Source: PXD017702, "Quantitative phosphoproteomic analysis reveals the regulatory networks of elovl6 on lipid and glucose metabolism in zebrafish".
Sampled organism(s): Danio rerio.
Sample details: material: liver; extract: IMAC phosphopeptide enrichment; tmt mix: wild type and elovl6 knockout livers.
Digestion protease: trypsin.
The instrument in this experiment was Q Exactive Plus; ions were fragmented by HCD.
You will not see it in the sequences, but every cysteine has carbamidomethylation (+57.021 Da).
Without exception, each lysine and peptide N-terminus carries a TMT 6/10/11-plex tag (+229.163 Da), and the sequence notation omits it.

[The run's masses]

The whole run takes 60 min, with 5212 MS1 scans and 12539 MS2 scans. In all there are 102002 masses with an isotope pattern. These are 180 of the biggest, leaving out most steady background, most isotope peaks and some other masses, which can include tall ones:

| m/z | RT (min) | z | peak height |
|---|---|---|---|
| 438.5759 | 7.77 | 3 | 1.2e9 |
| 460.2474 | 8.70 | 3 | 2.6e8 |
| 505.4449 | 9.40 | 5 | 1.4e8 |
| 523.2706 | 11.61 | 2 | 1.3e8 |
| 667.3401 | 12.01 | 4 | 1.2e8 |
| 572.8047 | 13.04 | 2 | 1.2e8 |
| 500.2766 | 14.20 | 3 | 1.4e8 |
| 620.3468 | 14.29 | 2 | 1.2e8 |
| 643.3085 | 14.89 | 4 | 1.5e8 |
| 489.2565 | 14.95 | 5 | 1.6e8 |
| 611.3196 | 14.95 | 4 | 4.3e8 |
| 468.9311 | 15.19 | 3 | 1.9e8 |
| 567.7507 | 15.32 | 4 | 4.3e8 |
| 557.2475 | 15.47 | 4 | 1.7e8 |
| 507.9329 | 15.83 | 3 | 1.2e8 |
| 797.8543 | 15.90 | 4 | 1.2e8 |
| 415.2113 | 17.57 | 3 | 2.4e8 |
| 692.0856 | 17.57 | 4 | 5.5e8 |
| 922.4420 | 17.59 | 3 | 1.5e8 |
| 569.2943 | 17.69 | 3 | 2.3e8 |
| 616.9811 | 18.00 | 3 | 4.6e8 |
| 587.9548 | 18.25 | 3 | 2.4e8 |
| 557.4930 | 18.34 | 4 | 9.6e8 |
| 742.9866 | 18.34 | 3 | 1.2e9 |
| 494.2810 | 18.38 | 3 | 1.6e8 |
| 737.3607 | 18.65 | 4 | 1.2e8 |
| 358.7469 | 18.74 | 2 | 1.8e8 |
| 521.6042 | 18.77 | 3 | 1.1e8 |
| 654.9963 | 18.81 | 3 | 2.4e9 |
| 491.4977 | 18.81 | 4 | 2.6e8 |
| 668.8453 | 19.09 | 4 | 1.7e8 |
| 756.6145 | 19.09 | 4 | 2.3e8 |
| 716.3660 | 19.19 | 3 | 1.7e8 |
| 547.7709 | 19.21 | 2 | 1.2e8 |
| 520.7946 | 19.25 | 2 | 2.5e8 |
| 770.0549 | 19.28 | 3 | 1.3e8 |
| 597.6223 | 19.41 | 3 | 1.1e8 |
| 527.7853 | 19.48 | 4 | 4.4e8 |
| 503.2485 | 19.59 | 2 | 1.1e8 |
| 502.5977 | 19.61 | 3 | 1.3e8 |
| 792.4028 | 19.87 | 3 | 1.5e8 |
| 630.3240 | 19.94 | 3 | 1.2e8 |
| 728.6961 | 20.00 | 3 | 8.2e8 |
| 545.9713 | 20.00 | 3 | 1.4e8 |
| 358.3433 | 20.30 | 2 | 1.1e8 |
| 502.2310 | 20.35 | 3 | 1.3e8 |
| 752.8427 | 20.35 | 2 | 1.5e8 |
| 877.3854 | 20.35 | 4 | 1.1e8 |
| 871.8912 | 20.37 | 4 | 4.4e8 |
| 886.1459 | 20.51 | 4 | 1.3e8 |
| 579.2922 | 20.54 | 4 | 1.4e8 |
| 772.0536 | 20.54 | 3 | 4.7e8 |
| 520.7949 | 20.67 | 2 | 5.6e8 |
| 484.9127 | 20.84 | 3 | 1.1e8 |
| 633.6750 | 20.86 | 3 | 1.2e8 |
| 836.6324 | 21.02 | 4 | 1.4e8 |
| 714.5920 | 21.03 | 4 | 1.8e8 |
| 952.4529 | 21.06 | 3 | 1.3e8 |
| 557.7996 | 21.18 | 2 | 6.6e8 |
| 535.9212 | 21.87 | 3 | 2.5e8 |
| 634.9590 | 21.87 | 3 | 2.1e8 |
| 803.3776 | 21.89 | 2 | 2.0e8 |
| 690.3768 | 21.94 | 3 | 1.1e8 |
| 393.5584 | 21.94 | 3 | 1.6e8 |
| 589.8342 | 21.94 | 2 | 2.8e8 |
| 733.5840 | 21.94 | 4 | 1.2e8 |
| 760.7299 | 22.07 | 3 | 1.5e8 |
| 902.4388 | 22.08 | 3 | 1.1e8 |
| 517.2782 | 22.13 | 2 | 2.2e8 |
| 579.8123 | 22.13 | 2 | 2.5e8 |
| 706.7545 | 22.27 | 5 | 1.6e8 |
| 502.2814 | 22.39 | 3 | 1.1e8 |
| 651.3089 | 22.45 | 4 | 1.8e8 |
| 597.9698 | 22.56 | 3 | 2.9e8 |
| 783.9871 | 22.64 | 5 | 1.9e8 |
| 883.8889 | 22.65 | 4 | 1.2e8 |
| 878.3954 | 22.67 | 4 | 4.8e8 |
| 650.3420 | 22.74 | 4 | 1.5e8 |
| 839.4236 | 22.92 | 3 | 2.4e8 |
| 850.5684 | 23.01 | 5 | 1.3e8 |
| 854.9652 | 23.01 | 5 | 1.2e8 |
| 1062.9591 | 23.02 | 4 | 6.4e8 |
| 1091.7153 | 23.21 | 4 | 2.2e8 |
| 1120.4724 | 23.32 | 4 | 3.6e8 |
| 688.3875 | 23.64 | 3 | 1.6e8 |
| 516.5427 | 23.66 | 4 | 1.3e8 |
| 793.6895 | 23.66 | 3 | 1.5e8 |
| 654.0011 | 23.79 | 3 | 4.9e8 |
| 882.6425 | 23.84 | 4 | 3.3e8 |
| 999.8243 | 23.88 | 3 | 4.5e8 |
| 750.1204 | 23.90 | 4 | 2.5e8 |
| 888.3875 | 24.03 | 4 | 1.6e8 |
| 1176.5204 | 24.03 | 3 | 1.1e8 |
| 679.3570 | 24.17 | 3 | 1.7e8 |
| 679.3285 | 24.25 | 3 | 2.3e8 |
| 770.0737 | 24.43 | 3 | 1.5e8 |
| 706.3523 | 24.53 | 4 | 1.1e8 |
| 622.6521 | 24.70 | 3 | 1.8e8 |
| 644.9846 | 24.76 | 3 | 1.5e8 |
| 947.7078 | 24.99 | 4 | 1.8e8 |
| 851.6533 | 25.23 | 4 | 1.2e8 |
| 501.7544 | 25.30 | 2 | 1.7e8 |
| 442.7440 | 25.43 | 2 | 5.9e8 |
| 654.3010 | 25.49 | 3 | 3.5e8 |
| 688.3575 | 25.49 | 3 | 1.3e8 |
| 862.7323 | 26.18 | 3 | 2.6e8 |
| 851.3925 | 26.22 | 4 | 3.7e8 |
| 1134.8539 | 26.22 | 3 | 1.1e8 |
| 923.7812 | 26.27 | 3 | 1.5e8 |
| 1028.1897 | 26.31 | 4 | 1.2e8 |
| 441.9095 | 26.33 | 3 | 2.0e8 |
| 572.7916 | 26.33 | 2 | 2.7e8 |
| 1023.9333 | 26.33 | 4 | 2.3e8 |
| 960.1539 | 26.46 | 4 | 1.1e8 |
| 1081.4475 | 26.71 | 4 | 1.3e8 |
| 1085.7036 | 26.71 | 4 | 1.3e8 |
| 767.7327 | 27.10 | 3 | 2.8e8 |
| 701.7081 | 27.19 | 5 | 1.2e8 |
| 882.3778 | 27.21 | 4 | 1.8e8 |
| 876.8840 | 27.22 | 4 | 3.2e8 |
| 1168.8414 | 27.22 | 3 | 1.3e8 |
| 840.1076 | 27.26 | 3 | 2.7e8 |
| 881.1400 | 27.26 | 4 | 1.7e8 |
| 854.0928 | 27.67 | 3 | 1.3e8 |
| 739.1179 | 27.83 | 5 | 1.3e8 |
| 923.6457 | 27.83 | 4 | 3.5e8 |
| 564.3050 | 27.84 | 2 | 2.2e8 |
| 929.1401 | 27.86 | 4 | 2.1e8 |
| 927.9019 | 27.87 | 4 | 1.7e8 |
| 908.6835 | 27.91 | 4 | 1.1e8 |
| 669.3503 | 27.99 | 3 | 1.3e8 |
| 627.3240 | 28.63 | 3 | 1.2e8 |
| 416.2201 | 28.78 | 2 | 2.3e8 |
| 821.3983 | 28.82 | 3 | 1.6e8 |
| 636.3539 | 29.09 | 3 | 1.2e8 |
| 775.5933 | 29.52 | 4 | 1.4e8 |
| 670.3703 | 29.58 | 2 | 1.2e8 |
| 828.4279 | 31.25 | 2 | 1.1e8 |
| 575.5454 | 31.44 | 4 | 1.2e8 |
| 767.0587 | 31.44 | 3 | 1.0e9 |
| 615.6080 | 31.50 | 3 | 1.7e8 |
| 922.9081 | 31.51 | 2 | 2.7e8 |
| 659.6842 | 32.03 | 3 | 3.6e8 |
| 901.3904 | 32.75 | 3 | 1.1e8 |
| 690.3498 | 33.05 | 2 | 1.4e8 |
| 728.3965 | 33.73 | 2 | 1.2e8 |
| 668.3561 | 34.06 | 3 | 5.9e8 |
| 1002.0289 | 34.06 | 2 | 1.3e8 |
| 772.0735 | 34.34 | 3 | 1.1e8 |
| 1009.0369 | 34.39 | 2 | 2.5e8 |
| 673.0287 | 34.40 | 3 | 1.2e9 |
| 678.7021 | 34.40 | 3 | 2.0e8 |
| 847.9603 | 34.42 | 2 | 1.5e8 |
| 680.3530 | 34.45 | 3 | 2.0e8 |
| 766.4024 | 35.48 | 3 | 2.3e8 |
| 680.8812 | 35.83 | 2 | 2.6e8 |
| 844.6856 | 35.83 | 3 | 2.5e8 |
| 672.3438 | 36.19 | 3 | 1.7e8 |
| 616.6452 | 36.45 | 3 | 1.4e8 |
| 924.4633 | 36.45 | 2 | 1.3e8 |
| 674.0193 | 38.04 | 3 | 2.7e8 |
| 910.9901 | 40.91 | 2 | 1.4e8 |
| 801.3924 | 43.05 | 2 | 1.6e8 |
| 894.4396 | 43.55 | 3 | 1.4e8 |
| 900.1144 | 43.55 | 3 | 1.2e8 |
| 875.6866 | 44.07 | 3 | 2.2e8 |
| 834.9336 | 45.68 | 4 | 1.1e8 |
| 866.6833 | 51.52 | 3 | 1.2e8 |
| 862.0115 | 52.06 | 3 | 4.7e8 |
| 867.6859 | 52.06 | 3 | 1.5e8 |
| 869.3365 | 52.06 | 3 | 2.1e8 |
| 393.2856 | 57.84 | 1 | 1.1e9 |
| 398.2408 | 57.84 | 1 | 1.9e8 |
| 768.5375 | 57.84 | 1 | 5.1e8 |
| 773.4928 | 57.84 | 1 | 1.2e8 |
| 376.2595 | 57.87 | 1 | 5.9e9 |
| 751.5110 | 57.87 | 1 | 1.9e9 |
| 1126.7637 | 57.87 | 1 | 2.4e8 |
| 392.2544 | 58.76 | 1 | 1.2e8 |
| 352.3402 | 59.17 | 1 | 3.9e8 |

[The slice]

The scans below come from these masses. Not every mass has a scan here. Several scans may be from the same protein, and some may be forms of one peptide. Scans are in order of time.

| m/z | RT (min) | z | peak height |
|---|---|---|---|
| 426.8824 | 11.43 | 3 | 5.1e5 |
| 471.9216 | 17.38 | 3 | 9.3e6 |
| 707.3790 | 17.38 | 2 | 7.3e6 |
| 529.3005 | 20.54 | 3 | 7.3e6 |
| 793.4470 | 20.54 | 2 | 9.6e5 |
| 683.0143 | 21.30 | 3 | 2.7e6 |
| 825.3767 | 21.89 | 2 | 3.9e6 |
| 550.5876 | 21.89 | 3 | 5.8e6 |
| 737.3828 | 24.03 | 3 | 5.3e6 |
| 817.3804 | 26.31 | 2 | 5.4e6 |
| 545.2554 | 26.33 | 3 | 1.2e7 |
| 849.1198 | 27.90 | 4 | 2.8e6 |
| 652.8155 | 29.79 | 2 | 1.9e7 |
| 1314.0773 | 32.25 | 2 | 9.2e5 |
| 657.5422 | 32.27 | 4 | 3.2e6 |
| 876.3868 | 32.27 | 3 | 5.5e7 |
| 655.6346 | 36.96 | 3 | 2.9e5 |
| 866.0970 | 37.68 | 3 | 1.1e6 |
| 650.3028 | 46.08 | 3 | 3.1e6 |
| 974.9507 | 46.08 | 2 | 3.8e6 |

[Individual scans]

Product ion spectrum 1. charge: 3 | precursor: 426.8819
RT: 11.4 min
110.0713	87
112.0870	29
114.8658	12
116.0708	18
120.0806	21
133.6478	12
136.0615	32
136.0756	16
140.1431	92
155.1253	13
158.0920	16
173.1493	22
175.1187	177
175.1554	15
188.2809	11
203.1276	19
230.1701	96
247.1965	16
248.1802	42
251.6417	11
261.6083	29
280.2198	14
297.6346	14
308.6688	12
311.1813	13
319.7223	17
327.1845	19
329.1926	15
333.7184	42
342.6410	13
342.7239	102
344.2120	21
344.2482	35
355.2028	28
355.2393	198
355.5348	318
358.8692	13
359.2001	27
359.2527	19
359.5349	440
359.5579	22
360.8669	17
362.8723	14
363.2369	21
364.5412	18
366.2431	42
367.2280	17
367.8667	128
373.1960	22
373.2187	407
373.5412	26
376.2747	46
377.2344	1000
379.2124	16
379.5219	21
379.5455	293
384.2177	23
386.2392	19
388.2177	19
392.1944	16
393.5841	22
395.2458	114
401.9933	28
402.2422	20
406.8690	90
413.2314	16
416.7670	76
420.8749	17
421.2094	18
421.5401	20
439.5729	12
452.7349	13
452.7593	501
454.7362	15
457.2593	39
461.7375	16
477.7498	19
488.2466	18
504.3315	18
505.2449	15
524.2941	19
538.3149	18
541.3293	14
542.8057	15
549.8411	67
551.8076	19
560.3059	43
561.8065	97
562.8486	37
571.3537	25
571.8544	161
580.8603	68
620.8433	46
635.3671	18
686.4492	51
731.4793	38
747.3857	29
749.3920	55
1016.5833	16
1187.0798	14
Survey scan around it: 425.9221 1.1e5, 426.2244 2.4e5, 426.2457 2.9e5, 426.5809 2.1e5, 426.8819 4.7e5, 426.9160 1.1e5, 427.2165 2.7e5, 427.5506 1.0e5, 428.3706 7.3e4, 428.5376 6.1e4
Explained peaks: none made
Best candidate: unassigned

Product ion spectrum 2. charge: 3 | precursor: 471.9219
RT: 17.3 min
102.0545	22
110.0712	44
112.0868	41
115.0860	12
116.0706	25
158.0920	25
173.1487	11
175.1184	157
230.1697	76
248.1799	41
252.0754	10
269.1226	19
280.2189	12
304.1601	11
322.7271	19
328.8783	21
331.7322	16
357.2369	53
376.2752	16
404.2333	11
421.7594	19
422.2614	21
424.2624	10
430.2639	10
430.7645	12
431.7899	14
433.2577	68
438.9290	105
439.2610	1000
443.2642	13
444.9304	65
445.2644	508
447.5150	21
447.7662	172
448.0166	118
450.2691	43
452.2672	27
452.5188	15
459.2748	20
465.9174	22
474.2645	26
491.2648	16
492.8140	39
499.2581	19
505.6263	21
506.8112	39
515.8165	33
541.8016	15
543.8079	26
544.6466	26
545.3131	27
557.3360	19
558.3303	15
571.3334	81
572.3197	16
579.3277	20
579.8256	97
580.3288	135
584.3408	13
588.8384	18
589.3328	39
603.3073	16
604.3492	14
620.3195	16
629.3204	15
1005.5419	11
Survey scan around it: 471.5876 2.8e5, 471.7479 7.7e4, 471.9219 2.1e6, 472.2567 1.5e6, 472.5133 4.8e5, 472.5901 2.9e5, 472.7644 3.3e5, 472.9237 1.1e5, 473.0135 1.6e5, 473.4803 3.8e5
Explained peaks:
175.12,y1
304.16,y2
474.26,y4
603.31,y5
322.73,b2++
499.26,b5++
620.32,b7++
158.09,y1-NH3
357.24,b3-H3PO4++
421.76,b4-H3PO4++
450.27,b5-H3PO4++
506.81,b6-H3PO4++
571.33,b7-H3PO4++
439.26,precursor-H3PO4+++
465.92,precursor-H2O+++
102.05,immonium E
112.09,immonium R-NH3
230.17,cleaved tag
Best candidate: KGS[Phospho]EGLER
Estimated confidence: 99%
Source protein: Protein PRRC2B isoform X1 (prrc2b, A0A8M2BJD6)

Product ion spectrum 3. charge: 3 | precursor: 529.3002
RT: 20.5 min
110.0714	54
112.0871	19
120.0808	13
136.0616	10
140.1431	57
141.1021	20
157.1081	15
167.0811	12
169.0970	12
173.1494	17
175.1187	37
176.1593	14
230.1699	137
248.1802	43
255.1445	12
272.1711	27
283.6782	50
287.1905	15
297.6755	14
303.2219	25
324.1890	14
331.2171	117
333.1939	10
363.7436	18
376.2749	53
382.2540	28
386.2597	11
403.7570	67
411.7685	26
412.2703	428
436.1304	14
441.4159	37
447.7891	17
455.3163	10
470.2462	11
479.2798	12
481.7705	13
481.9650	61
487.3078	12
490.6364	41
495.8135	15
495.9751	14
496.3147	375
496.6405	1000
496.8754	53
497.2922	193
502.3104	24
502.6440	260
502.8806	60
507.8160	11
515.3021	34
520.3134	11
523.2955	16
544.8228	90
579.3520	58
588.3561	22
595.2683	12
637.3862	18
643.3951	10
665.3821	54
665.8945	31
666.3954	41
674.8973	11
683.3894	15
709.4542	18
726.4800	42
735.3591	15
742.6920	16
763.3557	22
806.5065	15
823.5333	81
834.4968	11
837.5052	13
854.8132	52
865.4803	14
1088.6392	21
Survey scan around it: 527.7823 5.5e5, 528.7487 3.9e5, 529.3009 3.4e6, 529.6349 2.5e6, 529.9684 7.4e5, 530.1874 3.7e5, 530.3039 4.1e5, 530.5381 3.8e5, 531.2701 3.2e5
Explained peaks:
175.12,y1
272.17,y2
726.48,y4
363.74,y4++
823.53,y5
412.27,y5++
447.79,y6++
496.31,y7++
331.22,b1
595.27,b3
763.36,b5
157.11,y1-H2O
255.14,y2-NH3
709.45,y4-NH3
806.51,y5-NH3
403.76,y5-NH3++
579.35,y9-H3PO4++
497.29,b3-H3PO4
665.38,b5-H3PO4
303.22,a1
735.36,a5
496.64,precursor-H3PO4+++
523.30,precursor-H2O+++
141.10,internal PA-CO
169.10,internal PA
455.32,internal PK
112.09,immonium R-NH3
230.17,cleaved tag
Best candidate: TPS[Phospho]PAPPKPR
Estimated confidence: 98%
Source protein: Mitotic deacetylase associated SANT domain protein a isoform X1 (mideasa, A0AC58I4Q4)

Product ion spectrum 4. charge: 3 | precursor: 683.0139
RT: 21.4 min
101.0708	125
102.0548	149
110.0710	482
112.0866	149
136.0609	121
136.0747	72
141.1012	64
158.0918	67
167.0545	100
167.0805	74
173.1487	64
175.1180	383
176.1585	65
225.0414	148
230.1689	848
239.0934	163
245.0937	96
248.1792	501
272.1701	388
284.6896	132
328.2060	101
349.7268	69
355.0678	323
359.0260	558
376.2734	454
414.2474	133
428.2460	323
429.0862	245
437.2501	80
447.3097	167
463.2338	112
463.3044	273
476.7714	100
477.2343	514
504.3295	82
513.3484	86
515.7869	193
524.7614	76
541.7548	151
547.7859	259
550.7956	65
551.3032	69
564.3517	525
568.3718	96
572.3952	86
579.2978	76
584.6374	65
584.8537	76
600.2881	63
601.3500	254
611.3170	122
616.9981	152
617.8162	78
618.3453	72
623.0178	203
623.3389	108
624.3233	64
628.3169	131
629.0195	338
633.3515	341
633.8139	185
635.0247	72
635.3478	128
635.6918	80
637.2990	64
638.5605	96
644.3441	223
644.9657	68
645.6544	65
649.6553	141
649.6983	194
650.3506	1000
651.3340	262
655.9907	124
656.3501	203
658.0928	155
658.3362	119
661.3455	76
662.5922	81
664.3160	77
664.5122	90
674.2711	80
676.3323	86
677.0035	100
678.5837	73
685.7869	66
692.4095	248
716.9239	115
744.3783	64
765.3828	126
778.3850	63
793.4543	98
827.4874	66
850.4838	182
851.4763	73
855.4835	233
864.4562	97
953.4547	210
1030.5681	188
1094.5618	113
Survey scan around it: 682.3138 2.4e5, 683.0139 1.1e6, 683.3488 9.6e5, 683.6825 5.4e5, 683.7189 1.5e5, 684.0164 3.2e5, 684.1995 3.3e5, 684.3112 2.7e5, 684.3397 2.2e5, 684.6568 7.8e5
Explained peaks:
376.27,y1
463.30,y2
564.35,y3
692.41,y4
793.45,y5
850.48,y6
1094.56,y8
547.79,y8++
953.45,b6
477.23,b6++
1030.57,y8-CH4SO
515.79,y8-CH4SO++
568.37,b3-H3PO4
284.69,b3-H3PO4++
328.21,b4-H3PO4++
855.48,b6-H3PO4
428.25,b6-H3PO4++
476.77,b7-H3PO4++
650.35,precursor-H3PO4+++
677.00,precursor-H2O+++
101.07,immonium Q
102.05,immonium E
112.09,immonium R-NH3
230.17,cleaved tag
Best candidate: RLS[Phospho]SAEPM[Oxidation]GTQTSK
Estimated confidence: 90%
Could also be: RLSS[Phospho]AEPM[Oxidation]GTQTSK, probability 5%
Source protein: Microtubule-actin cross-linking factor 1 isoform X1 (macf1a, A0AB32T8N6)

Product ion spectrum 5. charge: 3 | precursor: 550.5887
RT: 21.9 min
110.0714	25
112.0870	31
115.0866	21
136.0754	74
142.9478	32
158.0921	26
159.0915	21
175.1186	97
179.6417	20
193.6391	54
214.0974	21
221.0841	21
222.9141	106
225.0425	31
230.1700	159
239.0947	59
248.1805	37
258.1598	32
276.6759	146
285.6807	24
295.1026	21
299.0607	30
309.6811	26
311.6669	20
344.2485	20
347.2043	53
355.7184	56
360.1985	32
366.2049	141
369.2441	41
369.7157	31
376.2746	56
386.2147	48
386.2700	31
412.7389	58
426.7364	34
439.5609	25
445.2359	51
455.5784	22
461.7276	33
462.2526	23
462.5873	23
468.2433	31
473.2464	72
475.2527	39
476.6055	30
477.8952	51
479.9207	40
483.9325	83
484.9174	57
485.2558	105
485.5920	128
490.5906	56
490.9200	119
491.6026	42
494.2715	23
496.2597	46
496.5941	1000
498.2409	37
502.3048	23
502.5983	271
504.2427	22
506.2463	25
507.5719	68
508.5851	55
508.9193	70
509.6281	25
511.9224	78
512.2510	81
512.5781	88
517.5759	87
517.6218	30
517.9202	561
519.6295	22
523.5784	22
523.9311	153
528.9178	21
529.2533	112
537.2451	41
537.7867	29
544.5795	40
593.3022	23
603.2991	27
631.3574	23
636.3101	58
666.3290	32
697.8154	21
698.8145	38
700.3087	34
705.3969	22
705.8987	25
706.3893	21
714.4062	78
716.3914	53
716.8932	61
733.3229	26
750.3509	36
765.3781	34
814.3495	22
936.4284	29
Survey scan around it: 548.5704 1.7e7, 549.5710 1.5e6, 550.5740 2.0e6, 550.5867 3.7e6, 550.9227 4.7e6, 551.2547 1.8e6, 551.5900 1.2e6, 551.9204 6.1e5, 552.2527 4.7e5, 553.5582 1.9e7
Explained peaks:
175.12,y1
537.25,y4
700.31,y5
814.35,y6
386.27,b1
193.64,b1++
158.09,y1-NH3
386.21,y3-CH4SO
473.25,y4-CH4SO
636.31,y5-CH4SO
750.35,y6-CH4SO
936.43,y7-CH4SO
276.68,b3-H3PO4++
369.72,b4-H3PO4++
426.74,b5-H3PO4++
529.25,precursor-CH4SO+++
544.58,precursor-H2O+++
112.09,immonium R-NH3
136.08,immonium Y
159.09,immonium W
230.17,cleaved tag
Best candidate: RPS[Phospho]WNYSM[Oxidation]QR
Estimated confidence: 99%
Source protein: Guanine nucleotide-binding protein-like 1 (gnl1, Q1LXP8)

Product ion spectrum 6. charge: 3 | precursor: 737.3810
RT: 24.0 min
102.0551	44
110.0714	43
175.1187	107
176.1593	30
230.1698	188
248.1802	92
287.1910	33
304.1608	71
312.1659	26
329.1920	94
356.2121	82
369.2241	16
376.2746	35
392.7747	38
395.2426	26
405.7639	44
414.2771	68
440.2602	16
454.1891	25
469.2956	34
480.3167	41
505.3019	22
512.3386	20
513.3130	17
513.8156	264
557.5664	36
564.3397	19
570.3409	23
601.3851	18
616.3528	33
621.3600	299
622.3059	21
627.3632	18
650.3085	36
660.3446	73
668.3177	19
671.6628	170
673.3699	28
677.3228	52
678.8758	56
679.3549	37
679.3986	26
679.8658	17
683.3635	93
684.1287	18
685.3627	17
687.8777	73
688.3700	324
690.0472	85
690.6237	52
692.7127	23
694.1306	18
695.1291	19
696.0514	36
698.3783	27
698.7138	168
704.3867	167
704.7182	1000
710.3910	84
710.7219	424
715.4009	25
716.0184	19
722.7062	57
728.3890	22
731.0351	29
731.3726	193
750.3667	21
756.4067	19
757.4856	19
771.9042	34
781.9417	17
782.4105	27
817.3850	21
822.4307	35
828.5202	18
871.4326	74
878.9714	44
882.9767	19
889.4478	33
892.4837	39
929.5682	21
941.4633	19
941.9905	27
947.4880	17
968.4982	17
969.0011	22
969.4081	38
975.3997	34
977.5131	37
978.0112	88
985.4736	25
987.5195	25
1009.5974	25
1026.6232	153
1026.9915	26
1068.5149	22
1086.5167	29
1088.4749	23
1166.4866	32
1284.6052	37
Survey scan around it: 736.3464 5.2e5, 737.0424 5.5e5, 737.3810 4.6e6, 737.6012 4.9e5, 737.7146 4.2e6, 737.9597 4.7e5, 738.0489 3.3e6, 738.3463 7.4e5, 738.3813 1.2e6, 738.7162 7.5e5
Explained peaks:
175.12,y1
329.19,y3
757.49,y5
828.52,y6
929.57,y7
1026.62,y8
513.82,y8++
564.34,y9++
621.36,y11++
678.88,y12++
771.90,y14++
822.43,y15++
878.97,y16++
287.19,b1
454.19,b2
668.32,b4
969.41,b7
941.46,b15++
312.17,y3-NH3
1009.60,y8-NH3
505.30,y8-NH3++
356.21,b2-H3PO4
469.30,b3-H3PO4
570.34,b4-H3PO4
650.31,b4-H2O
627.36,b5-H3PO4
756.41,b6-H3PO4
871.43,b7-H3PO4
985.47,b9-H3PO4
1086.52,b10-H3PO4
1166.49,b10-H2O
892.48,b15-H3PO4++
704.72,precursor-H3PO4+++
731.37,precursor-H2O+++
512.34,internal KPG
601.39,internal TAAK
102.06,immonium E
230.17,cleaved tag
Best candidate: GS[Phospho]LTGEN[Deamidated]GGTPTAAKPGR
Estimated confidence: 90%
Source protein: Microtubule-actin cross-linking factor 1 isoform X1 (macf1a, A0AB32T8N6)

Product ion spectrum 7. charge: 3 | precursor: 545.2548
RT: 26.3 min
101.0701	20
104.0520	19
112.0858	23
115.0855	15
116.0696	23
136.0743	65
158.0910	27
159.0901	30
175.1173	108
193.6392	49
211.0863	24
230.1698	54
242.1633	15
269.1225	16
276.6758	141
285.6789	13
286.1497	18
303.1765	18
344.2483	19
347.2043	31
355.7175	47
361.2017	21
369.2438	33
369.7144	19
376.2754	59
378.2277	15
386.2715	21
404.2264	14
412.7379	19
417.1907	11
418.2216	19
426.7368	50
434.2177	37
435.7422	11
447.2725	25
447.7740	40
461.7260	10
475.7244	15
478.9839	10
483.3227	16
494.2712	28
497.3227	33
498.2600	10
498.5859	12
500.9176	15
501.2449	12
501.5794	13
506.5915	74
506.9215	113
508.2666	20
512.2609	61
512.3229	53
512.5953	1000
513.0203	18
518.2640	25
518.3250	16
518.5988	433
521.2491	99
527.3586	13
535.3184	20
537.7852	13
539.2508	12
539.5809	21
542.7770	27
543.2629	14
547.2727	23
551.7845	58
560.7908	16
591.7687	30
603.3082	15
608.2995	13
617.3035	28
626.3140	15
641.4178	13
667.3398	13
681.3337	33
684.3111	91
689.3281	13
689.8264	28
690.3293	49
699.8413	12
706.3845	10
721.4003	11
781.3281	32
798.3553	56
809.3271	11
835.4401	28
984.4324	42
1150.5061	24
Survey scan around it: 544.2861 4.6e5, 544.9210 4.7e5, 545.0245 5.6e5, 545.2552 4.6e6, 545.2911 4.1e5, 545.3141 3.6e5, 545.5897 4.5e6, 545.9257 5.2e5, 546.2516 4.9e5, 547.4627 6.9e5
Compared with scan 5, the neutral mass is about 16.00 Da lighter. Recurring here: scan 5's b1, b1++ and y1. Moved by the same mass: scan 5's y4 to 521.25, y5 to 684.31, y6 to 798.36.
Explained peaks:
175.12,y1
303.18,y2
434.22,y3
521.25,y4
684.31,y5
798.36,y6
984.43,y7
386.27,b1
193.64,b1++
483.32,b2
242.16,b2++
475.72,b5++
158.09,y1-NH3
286.15,y2-NH3
417.19,y3-NH3
781.33,y6-NH3
1150.51,y9-H3PO4
276.68,b3-H3PO4++
369.71,b4-H3PO4++
426.74,b5-H3PO4++
508.27,b6-H3PO4++
551.78,b7-H3PO4++
591.77,b7-H2O++
617.30,b8-H3PO4++
681.33,b9-H3PO4++
512.60,precursor-H3PO4+++
539.25,precursor-H2O+++
539.58,precursor-NH3+++
101.07,immonium Q
104.05,immonium M
112.09,immonium R-NH3
136.07,immonium Y
159.09,immonium W
230.17,cleaved tag
Best candidate: RPS[Phospho]WNYSMQR
Estimated confidence: 99%
Source protein: Guanine nucleotide-binding protein-like 1 (gnl1, Q1LXP8)

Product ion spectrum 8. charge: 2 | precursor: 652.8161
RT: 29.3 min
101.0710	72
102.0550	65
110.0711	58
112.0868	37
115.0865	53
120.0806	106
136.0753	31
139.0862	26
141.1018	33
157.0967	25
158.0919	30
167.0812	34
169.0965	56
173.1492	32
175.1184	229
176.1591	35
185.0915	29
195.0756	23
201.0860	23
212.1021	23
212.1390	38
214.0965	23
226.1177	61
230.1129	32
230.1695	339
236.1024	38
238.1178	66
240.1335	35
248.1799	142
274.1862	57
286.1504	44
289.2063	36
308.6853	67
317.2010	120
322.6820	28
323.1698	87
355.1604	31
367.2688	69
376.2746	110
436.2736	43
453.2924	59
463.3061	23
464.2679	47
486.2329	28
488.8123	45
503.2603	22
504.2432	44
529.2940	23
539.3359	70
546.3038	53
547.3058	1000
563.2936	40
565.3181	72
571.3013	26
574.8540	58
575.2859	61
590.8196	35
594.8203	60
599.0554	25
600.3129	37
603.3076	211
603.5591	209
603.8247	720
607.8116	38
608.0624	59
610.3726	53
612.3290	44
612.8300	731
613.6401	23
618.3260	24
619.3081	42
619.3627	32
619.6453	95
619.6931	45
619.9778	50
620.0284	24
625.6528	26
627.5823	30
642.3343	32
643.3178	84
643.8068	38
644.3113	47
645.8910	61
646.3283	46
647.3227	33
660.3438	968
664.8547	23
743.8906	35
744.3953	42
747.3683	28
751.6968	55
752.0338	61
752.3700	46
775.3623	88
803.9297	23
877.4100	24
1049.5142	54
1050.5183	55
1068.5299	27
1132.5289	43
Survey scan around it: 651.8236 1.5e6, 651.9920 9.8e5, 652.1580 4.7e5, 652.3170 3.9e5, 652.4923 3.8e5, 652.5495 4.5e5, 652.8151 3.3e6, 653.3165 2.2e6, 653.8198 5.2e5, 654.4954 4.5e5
Explained peaks:
175.12,y1
563.29,y4
660.34,y5
317.20,b1
464.27,b2
158.09,y1-NH3
286.15,y2-NH3
643.32,y5-NH3
547.31,b3-H3PO4
289.21,a1
436.27,a2
603.82,precursor-H3PO4++
643.81,precursor-H2O++
486.23,internal PPYQ
101.07,immonium Q
112.09,immonium R-NH3
120.08,immonium F
136.08,immonium Y
230.17,cleaved tag
644.31,precursor-H2O++ isotope
Best candidate: SFT[Phospho]PPYQR
Estimated confidence: 98%
Source protein: Protein PRRC2B isoform X1 (prrc2b, A0A8M2BJD6)

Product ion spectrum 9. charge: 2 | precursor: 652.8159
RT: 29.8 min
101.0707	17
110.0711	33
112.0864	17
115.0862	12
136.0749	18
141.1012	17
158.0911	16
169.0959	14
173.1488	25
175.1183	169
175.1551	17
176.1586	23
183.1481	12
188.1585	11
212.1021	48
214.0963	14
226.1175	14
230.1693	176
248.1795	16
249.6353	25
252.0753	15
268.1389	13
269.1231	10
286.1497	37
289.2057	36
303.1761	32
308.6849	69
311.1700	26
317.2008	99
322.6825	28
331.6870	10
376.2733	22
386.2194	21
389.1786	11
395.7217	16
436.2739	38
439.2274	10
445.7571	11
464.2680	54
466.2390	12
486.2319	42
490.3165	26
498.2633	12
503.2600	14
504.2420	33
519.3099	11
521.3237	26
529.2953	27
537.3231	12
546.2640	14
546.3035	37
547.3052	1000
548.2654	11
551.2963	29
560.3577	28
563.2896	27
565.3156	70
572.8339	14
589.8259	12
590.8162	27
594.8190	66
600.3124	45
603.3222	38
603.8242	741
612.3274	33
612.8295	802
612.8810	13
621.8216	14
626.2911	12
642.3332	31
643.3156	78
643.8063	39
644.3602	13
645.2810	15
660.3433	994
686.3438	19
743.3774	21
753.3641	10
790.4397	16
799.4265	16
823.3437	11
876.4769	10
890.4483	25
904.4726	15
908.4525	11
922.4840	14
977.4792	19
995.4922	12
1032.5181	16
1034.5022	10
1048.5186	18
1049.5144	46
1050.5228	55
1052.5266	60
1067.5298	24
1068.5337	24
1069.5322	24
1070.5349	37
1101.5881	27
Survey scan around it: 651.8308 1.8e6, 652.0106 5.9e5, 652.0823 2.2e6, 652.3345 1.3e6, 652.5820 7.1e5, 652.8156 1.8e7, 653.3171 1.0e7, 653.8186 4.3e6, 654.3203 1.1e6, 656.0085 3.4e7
Same precursor as scan 8. Shared peaks include scan 8's b1, b2, y1, y4 and y5.
Explained peaks:
175.12,y1
303.18,y2
466.24,y3
563.29,y4
660.34,y5
317.20,b1
464.27,b2
645.28,b3
158.09,y1-NH3
286.15,y2-NH3
546.26,y4-NH3
643.32,y5-NH3
743.38,y6-H3PO4
823.34,y6-H2O
890.45,y7-H3PO4
547.31,b3-H3PO4
644.36,b4-H3PO4
904.47,b6-H3PO4
289.21,a1
436.27,a2
603.82,precursor-H3PO4++
643.81,precursor-H2O++
389.18,internal PYQ
486.23,internal PPYQ
101.07,immonium Q
112.09,immonium R-NH3
136.07,immonium Y
230.17,cleaved tag
Best candidate: SFT[Phospho]PPYQR
Estimated confidence: 99%
Source protein: Protein PRRC2B isoform X1 (prrc2b, A0A8M2BJD6)

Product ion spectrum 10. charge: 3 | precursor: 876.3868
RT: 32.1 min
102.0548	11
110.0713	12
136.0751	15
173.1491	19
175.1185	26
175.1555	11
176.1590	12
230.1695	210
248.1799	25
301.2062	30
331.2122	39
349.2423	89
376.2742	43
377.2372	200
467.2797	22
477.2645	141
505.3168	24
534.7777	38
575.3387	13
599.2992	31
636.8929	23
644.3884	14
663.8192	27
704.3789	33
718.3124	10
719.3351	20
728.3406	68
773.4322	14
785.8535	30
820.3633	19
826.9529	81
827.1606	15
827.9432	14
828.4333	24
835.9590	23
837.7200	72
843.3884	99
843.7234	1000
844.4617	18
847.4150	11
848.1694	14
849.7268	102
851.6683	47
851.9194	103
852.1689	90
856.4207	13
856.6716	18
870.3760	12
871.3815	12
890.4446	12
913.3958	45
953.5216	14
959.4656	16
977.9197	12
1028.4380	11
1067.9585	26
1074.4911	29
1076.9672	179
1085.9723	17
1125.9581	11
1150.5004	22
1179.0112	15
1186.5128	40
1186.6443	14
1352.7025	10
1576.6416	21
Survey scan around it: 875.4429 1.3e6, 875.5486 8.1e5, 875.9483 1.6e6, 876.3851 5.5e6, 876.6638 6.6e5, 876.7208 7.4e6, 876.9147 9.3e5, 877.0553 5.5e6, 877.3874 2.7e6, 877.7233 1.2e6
Explained peaks:
376.27,y1
505.32,y2
331.21,y3++
953.52,y5
477.26,y5++
534.78,y6++
599.30,y7++
663.82,y8++
728.34,y9++
785.85,y10++
1125.96,y16++
377.24,b1
575.34,b3
704.38,b4
890.44,b6
644.39,y3-NH3
773.43,y4-NH3
719.34,y9-H2O++
820.36,y11-H3PO4++
913.40,y13-H3PO4++
977.92,y14-H3PO4++
1028.44,y15-H3PO4++
1076.97,y16-H3PO4++
959.47,b7-H3PO4
1074.49,b8-H3PO4
1576.64,b12-H3PO4
349.24,a1
843.72,precursor-H3PO4+++
870.38,precursor-H2O+++
102.05,immonium E
136.08,immonium Y
230.17,cleaved tag
Best candidate: FPTEGES[Phospho]DEEEDYEREK
Estimated confidence: 99%
Source protein: Splicing factor 45 (rbm17, A0A8M2BC07)

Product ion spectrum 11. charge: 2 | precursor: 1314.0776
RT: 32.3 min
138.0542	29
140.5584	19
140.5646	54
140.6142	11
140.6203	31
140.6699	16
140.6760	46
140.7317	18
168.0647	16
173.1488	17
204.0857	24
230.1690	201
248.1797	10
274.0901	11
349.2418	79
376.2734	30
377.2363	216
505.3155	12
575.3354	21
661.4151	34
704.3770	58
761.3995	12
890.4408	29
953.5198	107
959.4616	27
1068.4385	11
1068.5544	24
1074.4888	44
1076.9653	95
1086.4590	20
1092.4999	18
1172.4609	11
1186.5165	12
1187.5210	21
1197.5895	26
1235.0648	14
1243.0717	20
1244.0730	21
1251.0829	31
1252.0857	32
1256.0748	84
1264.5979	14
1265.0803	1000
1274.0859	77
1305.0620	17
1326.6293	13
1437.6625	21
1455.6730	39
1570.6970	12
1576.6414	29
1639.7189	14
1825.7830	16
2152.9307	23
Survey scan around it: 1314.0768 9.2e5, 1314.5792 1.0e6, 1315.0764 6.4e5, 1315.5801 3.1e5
The same neutral mass as scan 10, at another charge and at about the same time. Shared peaks include that scan's b1, b3, b4, b6, y1, y2 and y5.
Explained peaks:
376.27,y1
505.32,y2
661.42,y3
953.52,y5
1068.55,y6
1197.59,y7
1326.63,y8
1455.67,y9
1570.70,y10
377.24,b1
575.34,b3
704.38,b4
761.40,b5
890.44,b6
1172.46,b8
1437.66,y9-H2O
1639.72,y11-H3PO4
1825.78,y13-H3PO4
2152.93,y16-H3PO4
1076.97,y16-H3PO4++
959.46,b7-H3PO4
1074.49,b8-H3PO4
1576.64,b12-H3PO4
349.24,a1
1265.08,precursor-H3PO4++
1305.06,precursor-H2O++
230.17,cleaved tag
Best candidate: FPTEGES[Phospho]DEEEDYEREK
Estimated confidence: 99%
Source protein: Splicing factor 45 (rbm17, A0A8M2BC07)

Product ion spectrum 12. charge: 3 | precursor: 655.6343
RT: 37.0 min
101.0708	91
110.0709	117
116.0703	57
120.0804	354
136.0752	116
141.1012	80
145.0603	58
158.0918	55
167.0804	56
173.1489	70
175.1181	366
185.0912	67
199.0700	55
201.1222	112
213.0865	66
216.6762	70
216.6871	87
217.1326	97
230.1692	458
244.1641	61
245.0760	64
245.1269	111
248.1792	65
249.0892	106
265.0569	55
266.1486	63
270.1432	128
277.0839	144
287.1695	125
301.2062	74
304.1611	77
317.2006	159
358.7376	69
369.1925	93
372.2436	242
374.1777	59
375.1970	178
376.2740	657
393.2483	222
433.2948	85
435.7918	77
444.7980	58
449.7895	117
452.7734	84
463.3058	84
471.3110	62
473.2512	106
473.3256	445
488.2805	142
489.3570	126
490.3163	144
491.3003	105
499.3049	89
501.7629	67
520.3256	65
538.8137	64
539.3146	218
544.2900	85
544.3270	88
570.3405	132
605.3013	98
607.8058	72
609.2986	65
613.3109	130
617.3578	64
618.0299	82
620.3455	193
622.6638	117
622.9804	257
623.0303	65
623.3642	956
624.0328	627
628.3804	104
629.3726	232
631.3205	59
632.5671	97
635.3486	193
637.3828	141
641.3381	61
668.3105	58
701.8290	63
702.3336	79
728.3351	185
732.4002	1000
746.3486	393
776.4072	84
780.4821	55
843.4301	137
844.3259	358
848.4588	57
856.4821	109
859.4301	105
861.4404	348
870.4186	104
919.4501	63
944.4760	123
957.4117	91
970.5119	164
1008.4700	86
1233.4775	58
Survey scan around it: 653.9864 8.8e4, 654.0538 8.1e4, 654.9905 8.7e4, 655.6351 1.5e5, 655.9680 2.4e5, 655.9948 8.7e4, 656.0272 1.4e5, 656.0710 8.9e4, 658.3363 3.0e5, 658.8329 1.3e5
Explained peaks:
175.12,y1
304.16,y2
375.20,y3
488.28,y4
635.35,y5
732.40,y6
861.44,y7
1008.47,y8
317.20,b1
844.33,b6
957.41,b7
1233.48,b9
158.09,y1-NH3
843.43,y7-H2O
944.48,y8-CH4SO
473.25,b3-H3PO4
544.29,b4-H3PO4
631.32,b5-H3PO4
746.35,b6-H3PO4
859.43,b7-H3PO4
120.08,immonium F
230.17,cleaved tag
Best candidate: SSS[Phospho]ASDIM[Oxidation]EPFIAER
Estimated confidence: 45%
Could also be: SS[Phospho]SASDIM[Oxidation]EPFIAER, probability 35%; SSSAS[Phospho]DIM[Oxidation]EPFIAER, probability 20%
Source protein: Ral GTPase-activating protein subunit alpha-1 isoform X1 (ralgapa1, A0AC58HQV3)

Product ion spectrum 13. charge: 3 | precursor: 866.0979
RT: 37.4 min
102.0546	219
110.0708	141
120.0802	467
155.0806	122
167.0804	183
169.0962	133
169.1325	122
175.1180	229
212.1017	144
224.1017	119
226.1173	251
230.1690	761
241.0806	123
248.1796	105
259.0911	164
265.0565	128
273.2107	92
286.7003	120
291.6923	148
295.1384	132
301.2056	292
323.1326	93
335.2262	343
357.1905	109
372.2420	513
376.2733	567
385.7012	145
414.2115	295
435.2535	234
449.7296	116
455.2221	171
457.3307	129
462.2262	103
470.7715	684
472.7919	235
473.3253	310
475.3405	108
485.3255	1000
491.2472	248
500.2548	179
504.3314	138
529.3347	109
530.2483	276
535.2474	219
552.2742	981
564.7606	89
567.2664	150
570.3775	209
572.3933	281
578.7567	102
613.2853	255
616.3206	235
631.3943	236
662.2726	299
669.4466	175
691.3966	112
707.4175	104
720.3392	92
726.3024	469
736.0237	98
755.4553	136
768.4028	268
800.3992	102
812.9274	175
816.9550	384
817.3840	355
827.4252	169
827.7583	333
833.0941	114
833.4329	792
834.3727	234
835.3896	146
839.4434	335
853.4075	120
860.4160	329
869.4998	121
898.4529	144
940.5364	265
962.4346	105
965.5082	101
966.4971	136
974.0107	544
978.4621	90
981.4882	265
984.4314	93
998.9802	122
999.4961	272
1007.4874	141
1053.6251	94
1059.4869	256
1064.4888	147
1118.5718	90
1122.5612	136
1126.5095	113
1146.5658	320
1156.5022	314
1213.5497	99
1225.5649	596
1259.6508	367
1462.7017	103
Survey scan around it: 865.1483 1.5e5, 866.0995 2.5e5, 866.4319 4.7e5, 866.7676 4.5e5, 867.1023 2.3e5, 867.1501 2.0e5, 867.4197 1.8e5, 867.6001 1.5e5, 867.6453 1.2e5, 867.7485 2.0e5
Explained peaks:
455.22,y5
552.27,y6
564.76,y10++
301.21,b1
372.24,b2
485.33,b3
812.93,b13++
535.25,y6-NH3
1007.49,y19-H3PO4++
974.01,b16-H3PO4++
273.21,a1
457.33,a3
833.43,precursor-H3PO4+++
860.42,precursor-NH3+++
226.12,internal GPA
102.05,immonium E
120.08,immonium F
230.17,cleaved tag
Best candidate: AAIPPPVFEDSDRPRS[Phospho]PPGPAN
Estimated confidence: 75%
Source protein: Splicing factor 45 (rbm17, A0A8M2BC07), if the peptide is right

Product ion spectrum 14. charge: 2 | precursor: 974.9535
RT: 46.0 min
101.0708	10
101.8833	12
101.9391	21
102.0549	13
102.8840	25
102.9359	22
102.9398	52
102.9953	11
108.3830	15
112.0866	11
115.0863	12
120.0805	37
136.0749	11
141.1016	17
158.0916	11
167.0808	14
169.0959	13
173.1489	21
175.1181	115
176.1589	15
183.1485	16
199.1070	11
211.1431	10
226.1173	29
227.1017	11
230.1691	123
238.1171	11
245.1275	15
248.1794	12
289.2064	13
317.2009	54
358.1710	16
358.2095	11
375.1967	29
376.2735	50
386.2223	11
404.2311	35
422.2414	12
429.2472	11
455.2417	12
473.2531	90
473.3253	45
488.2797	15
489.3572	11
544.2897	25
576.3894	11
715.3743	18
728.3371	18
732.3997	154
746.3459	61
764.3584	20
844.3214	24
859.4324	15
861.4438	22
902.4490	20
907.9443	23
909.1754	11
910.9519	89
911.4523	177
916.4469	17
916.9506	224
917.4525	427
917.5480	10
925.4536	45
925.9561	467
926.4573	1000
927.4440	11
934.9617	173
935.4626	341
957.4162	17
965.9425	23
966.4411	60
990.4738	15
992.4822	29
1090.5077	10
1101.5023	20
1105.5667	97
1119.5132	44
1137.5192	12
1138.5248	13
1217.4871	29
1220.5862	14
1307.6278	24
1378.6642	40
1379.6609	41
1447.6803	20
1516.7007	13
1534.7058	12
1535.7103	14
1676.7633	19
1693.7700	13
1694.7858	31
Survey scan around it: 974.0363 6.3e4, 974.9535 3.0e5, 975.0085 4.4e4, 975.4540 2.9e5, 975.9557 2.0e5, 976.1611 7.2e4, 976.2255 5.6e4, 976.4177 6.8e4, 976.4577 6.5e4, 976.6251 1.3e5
Explained peaks:
175.12,y1
375.20,y3
488.28,y4
732.40,y6
861.44,y7
992.48,y8
1105.57,y9
1220.59,y10
1307.63,y11
1378.66,y12
317.20,b1
404.23,b2
844.32,b6
957.42,b7
1217.49,b9
158.09,y1-NH3
358.17,y3-NH3
715.37,y6-NH3
1447.68,y13-H3PO4
1534.71,y14-H3PO4
386.22,b2-H2O
473.25,b3-H3PO4
544.29,b4-H3PO4
746.35,b6-H3PO4
859.43,b7-H3PO4
990.47,b8-H3PO4
1119.51,b9-H3PO4
289.21,a1
925.96,precursor-H3PO4++
965.94,precursor-H2O++
966.44,precursor-NH3++
358.21,internal PFI
429.25,internal PFIA
102.05,immonium E
112.09,immonium R-NH3
120.08,immonium F
230.17,cleaved tag
926.46,precursor-H3PO4++ isotope
1379.66,y12 isotope
1535.71,y14-H3PO4 isotope
Best candidate: SSS[Phospho]ASDIMEPFIAER
Estimated confidence: 95%
Source protein: Ral GTPase-activating protein subunit alpha-1 isoform X1 (ralgapa1, A0AC58HQV3)

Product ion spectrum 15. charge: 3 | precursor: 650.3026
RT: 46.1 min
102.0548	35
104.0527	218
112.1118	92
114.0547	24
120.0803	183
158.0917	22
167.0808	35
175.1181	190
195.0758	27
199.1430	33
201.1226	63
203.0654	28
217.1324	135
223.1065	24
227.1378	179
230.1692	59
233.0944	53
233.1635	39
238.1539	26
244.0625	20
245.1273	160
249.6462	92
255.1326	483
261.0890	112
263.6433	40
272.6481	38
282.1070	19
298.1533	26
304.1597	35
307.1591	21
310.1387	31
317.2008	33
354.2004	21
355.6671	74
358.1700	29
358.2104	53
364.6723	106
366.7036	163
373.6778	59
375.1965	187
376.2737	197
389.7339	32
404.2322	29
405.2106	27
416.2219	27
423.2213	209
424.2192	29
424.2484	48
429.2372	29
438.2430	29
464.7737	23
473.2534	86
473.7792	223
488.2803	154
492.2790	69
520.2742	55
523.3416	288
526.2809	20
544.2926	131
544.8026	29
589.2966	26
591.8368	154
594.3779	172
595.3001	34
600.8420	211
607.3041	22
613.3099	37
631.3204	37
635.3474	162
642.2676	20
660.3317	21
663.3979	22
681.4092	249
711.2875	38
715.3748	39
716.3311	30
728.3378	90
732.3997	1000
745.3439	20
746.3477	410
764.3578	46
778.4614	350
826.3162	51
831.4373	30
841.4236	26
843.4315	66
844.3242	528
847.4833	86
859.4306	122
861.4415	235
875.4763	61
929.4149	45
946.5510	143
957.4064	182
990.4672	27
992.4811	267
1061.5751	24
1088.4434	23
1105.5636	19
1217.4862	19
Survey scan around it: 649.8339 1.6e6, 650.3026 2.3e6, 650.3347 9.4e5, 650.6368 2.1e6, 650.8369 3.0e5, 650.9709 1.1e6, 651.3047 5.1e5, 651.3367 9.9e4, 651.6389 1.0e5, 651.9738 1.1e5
Same neutral mass as scan 14, in a different charge state and at about the same time. Recurring here: that scan's b9, y1, y3, y4, y6, y7, y8 and y9.
Explained peaks:
175.12,y1
304.16,y2
375.20,y3
488.28,y4
635.35,y5
732.40,y6
366.70,y6++
861.44,y7
992.48,y8
1105.56,y9
317.20,b1
404.23,b2
642.27,b4
844.32,b6
957.41,b7
1088.44,b8
1217.49,b9
158.09,y1-NH3
358.17,y3-NH3
715.37,y6-NH3
843.43,y7-H2O
473.25,b3-H3PO4
544.29,b4-H3PO4
631.32,b5-H3PO4
711.29,b5-H2O
746.35,b6-H3PO4
826.32,b6-H2O
859.43,b7-H3PO4
990.47,b8-H3PO4
929.41,a7
203.07,internal SD
217.13,internal PF-CO
233.09,internal ME-CO
245.13,internal PF
261.09,internal ME
358.21,internal PFI
102.05,immonium E
104.05,immonium M
120.08,immonium F
230.17,cleaved tag
Best candidate: SSS[Phospho]ASDIMEPFIAER
Estimated confidence: 90%
Could also be: SS[Phospho]SASDIMEPFIAER, probability 5%
Source protein: Ral GTPase-activating protein subunit alpha-1 isoform X1 (ralgapa1, A0AC58HQV3)

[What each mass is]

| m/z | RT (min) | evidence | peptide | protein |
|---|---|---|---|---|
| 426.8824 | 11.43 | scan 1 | not assigned | - |
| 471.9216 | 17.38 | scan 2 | KGS[Phospho]EGLER | prrc2b |
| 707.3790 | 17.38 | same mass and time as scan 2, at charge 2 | KGS[Phospho]EGLER | prrc2b |
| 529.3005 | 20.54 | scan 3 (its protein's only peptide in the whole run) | TPS[Phospho]PAPPKPR | mideasa (rests on one peptide) |
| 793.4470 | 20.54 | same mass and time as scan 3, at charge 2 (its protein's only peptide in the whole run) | TPS[Phospho]PAPPKPR | mideasa (rests on one peptide) |
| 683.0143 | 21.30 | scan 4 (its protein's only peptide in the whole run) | RLS[Phospho]SAEPM[Oxidation]GTQTSK (site uncertain) | macf1a (rests on one peptide) |
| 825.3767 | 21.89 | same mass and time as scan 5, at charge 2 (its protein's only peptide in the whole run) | RPS[Phospho]WNYSM[Oxidation]QR | gnl1 (rests on one peptide) |
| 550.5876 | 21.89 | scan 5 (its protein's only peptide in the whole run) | RPS[Phospho]WNYSM[Oxidation]QR | gnl1 (rests on one peptide) |
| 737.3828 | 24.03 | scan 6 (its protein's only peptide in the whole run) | GS[Phospho]LTGEN[Deamidated]GGTPTAAKPGR | macf1a (rests on one peptide) |
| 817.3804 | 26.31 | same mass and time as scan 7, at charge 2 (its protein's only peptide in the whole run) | RPS[Phospho]WNYSMQR | gnl1 (rests on one peptide) |
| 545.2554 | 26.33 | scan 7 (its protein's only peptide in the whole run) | RPS[Phospho]WNYSMQR | gnl1 (rests on one peptide) |
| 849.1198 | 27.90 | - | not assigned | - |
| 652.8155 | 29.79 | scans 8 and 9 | SFT[Phospho]PPYQR | prrc2b |
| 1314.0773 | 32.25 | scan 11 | FPTEGES[Phospho]DEEEDYEREK | rbm17 |
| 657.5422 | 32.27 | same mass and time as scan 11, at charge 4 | FPTEGES[Phospho]DEEEDYEREK | rbm17 |
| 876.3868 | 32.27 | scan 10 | FPTEGES[Phospho]DEEEDYEREK | rbm17 |
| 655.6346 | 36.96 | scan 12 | SSS[Phospho]ASDIM[Oxidation]EPFIAER (site uncertain) | ralgapa1 |
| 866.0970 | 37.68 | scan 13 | AAIPPPVFEDSDRPRS[Phospho]PPGPAN (uncertain) | rbm17, if the peptide is right |
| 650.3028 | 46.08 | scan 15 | SSS[Phospho]ASDIMEPFIAER (site uncertain) | ralgapa1 |
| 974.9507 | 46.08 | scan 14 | SSS[Phospho]ASDIMEPFIAER | ralgapa1 |

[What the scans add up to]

- Scans 2, 8 and 9: 2 peptides of Protein PRRC2B isoform X1 (prrc2b, A0A8M2BJD6). These scans cover residues 775-782 and 1604-1611 of its 2124 residues.
- Scans 4 and 6: 2 peptides of Microtubule-actin cross-linking factor 1 isoform X1 (macf1a, A0AB32T8N6). These scans cover residues 6181-6194 and 8155-8172 of its 8252 residues.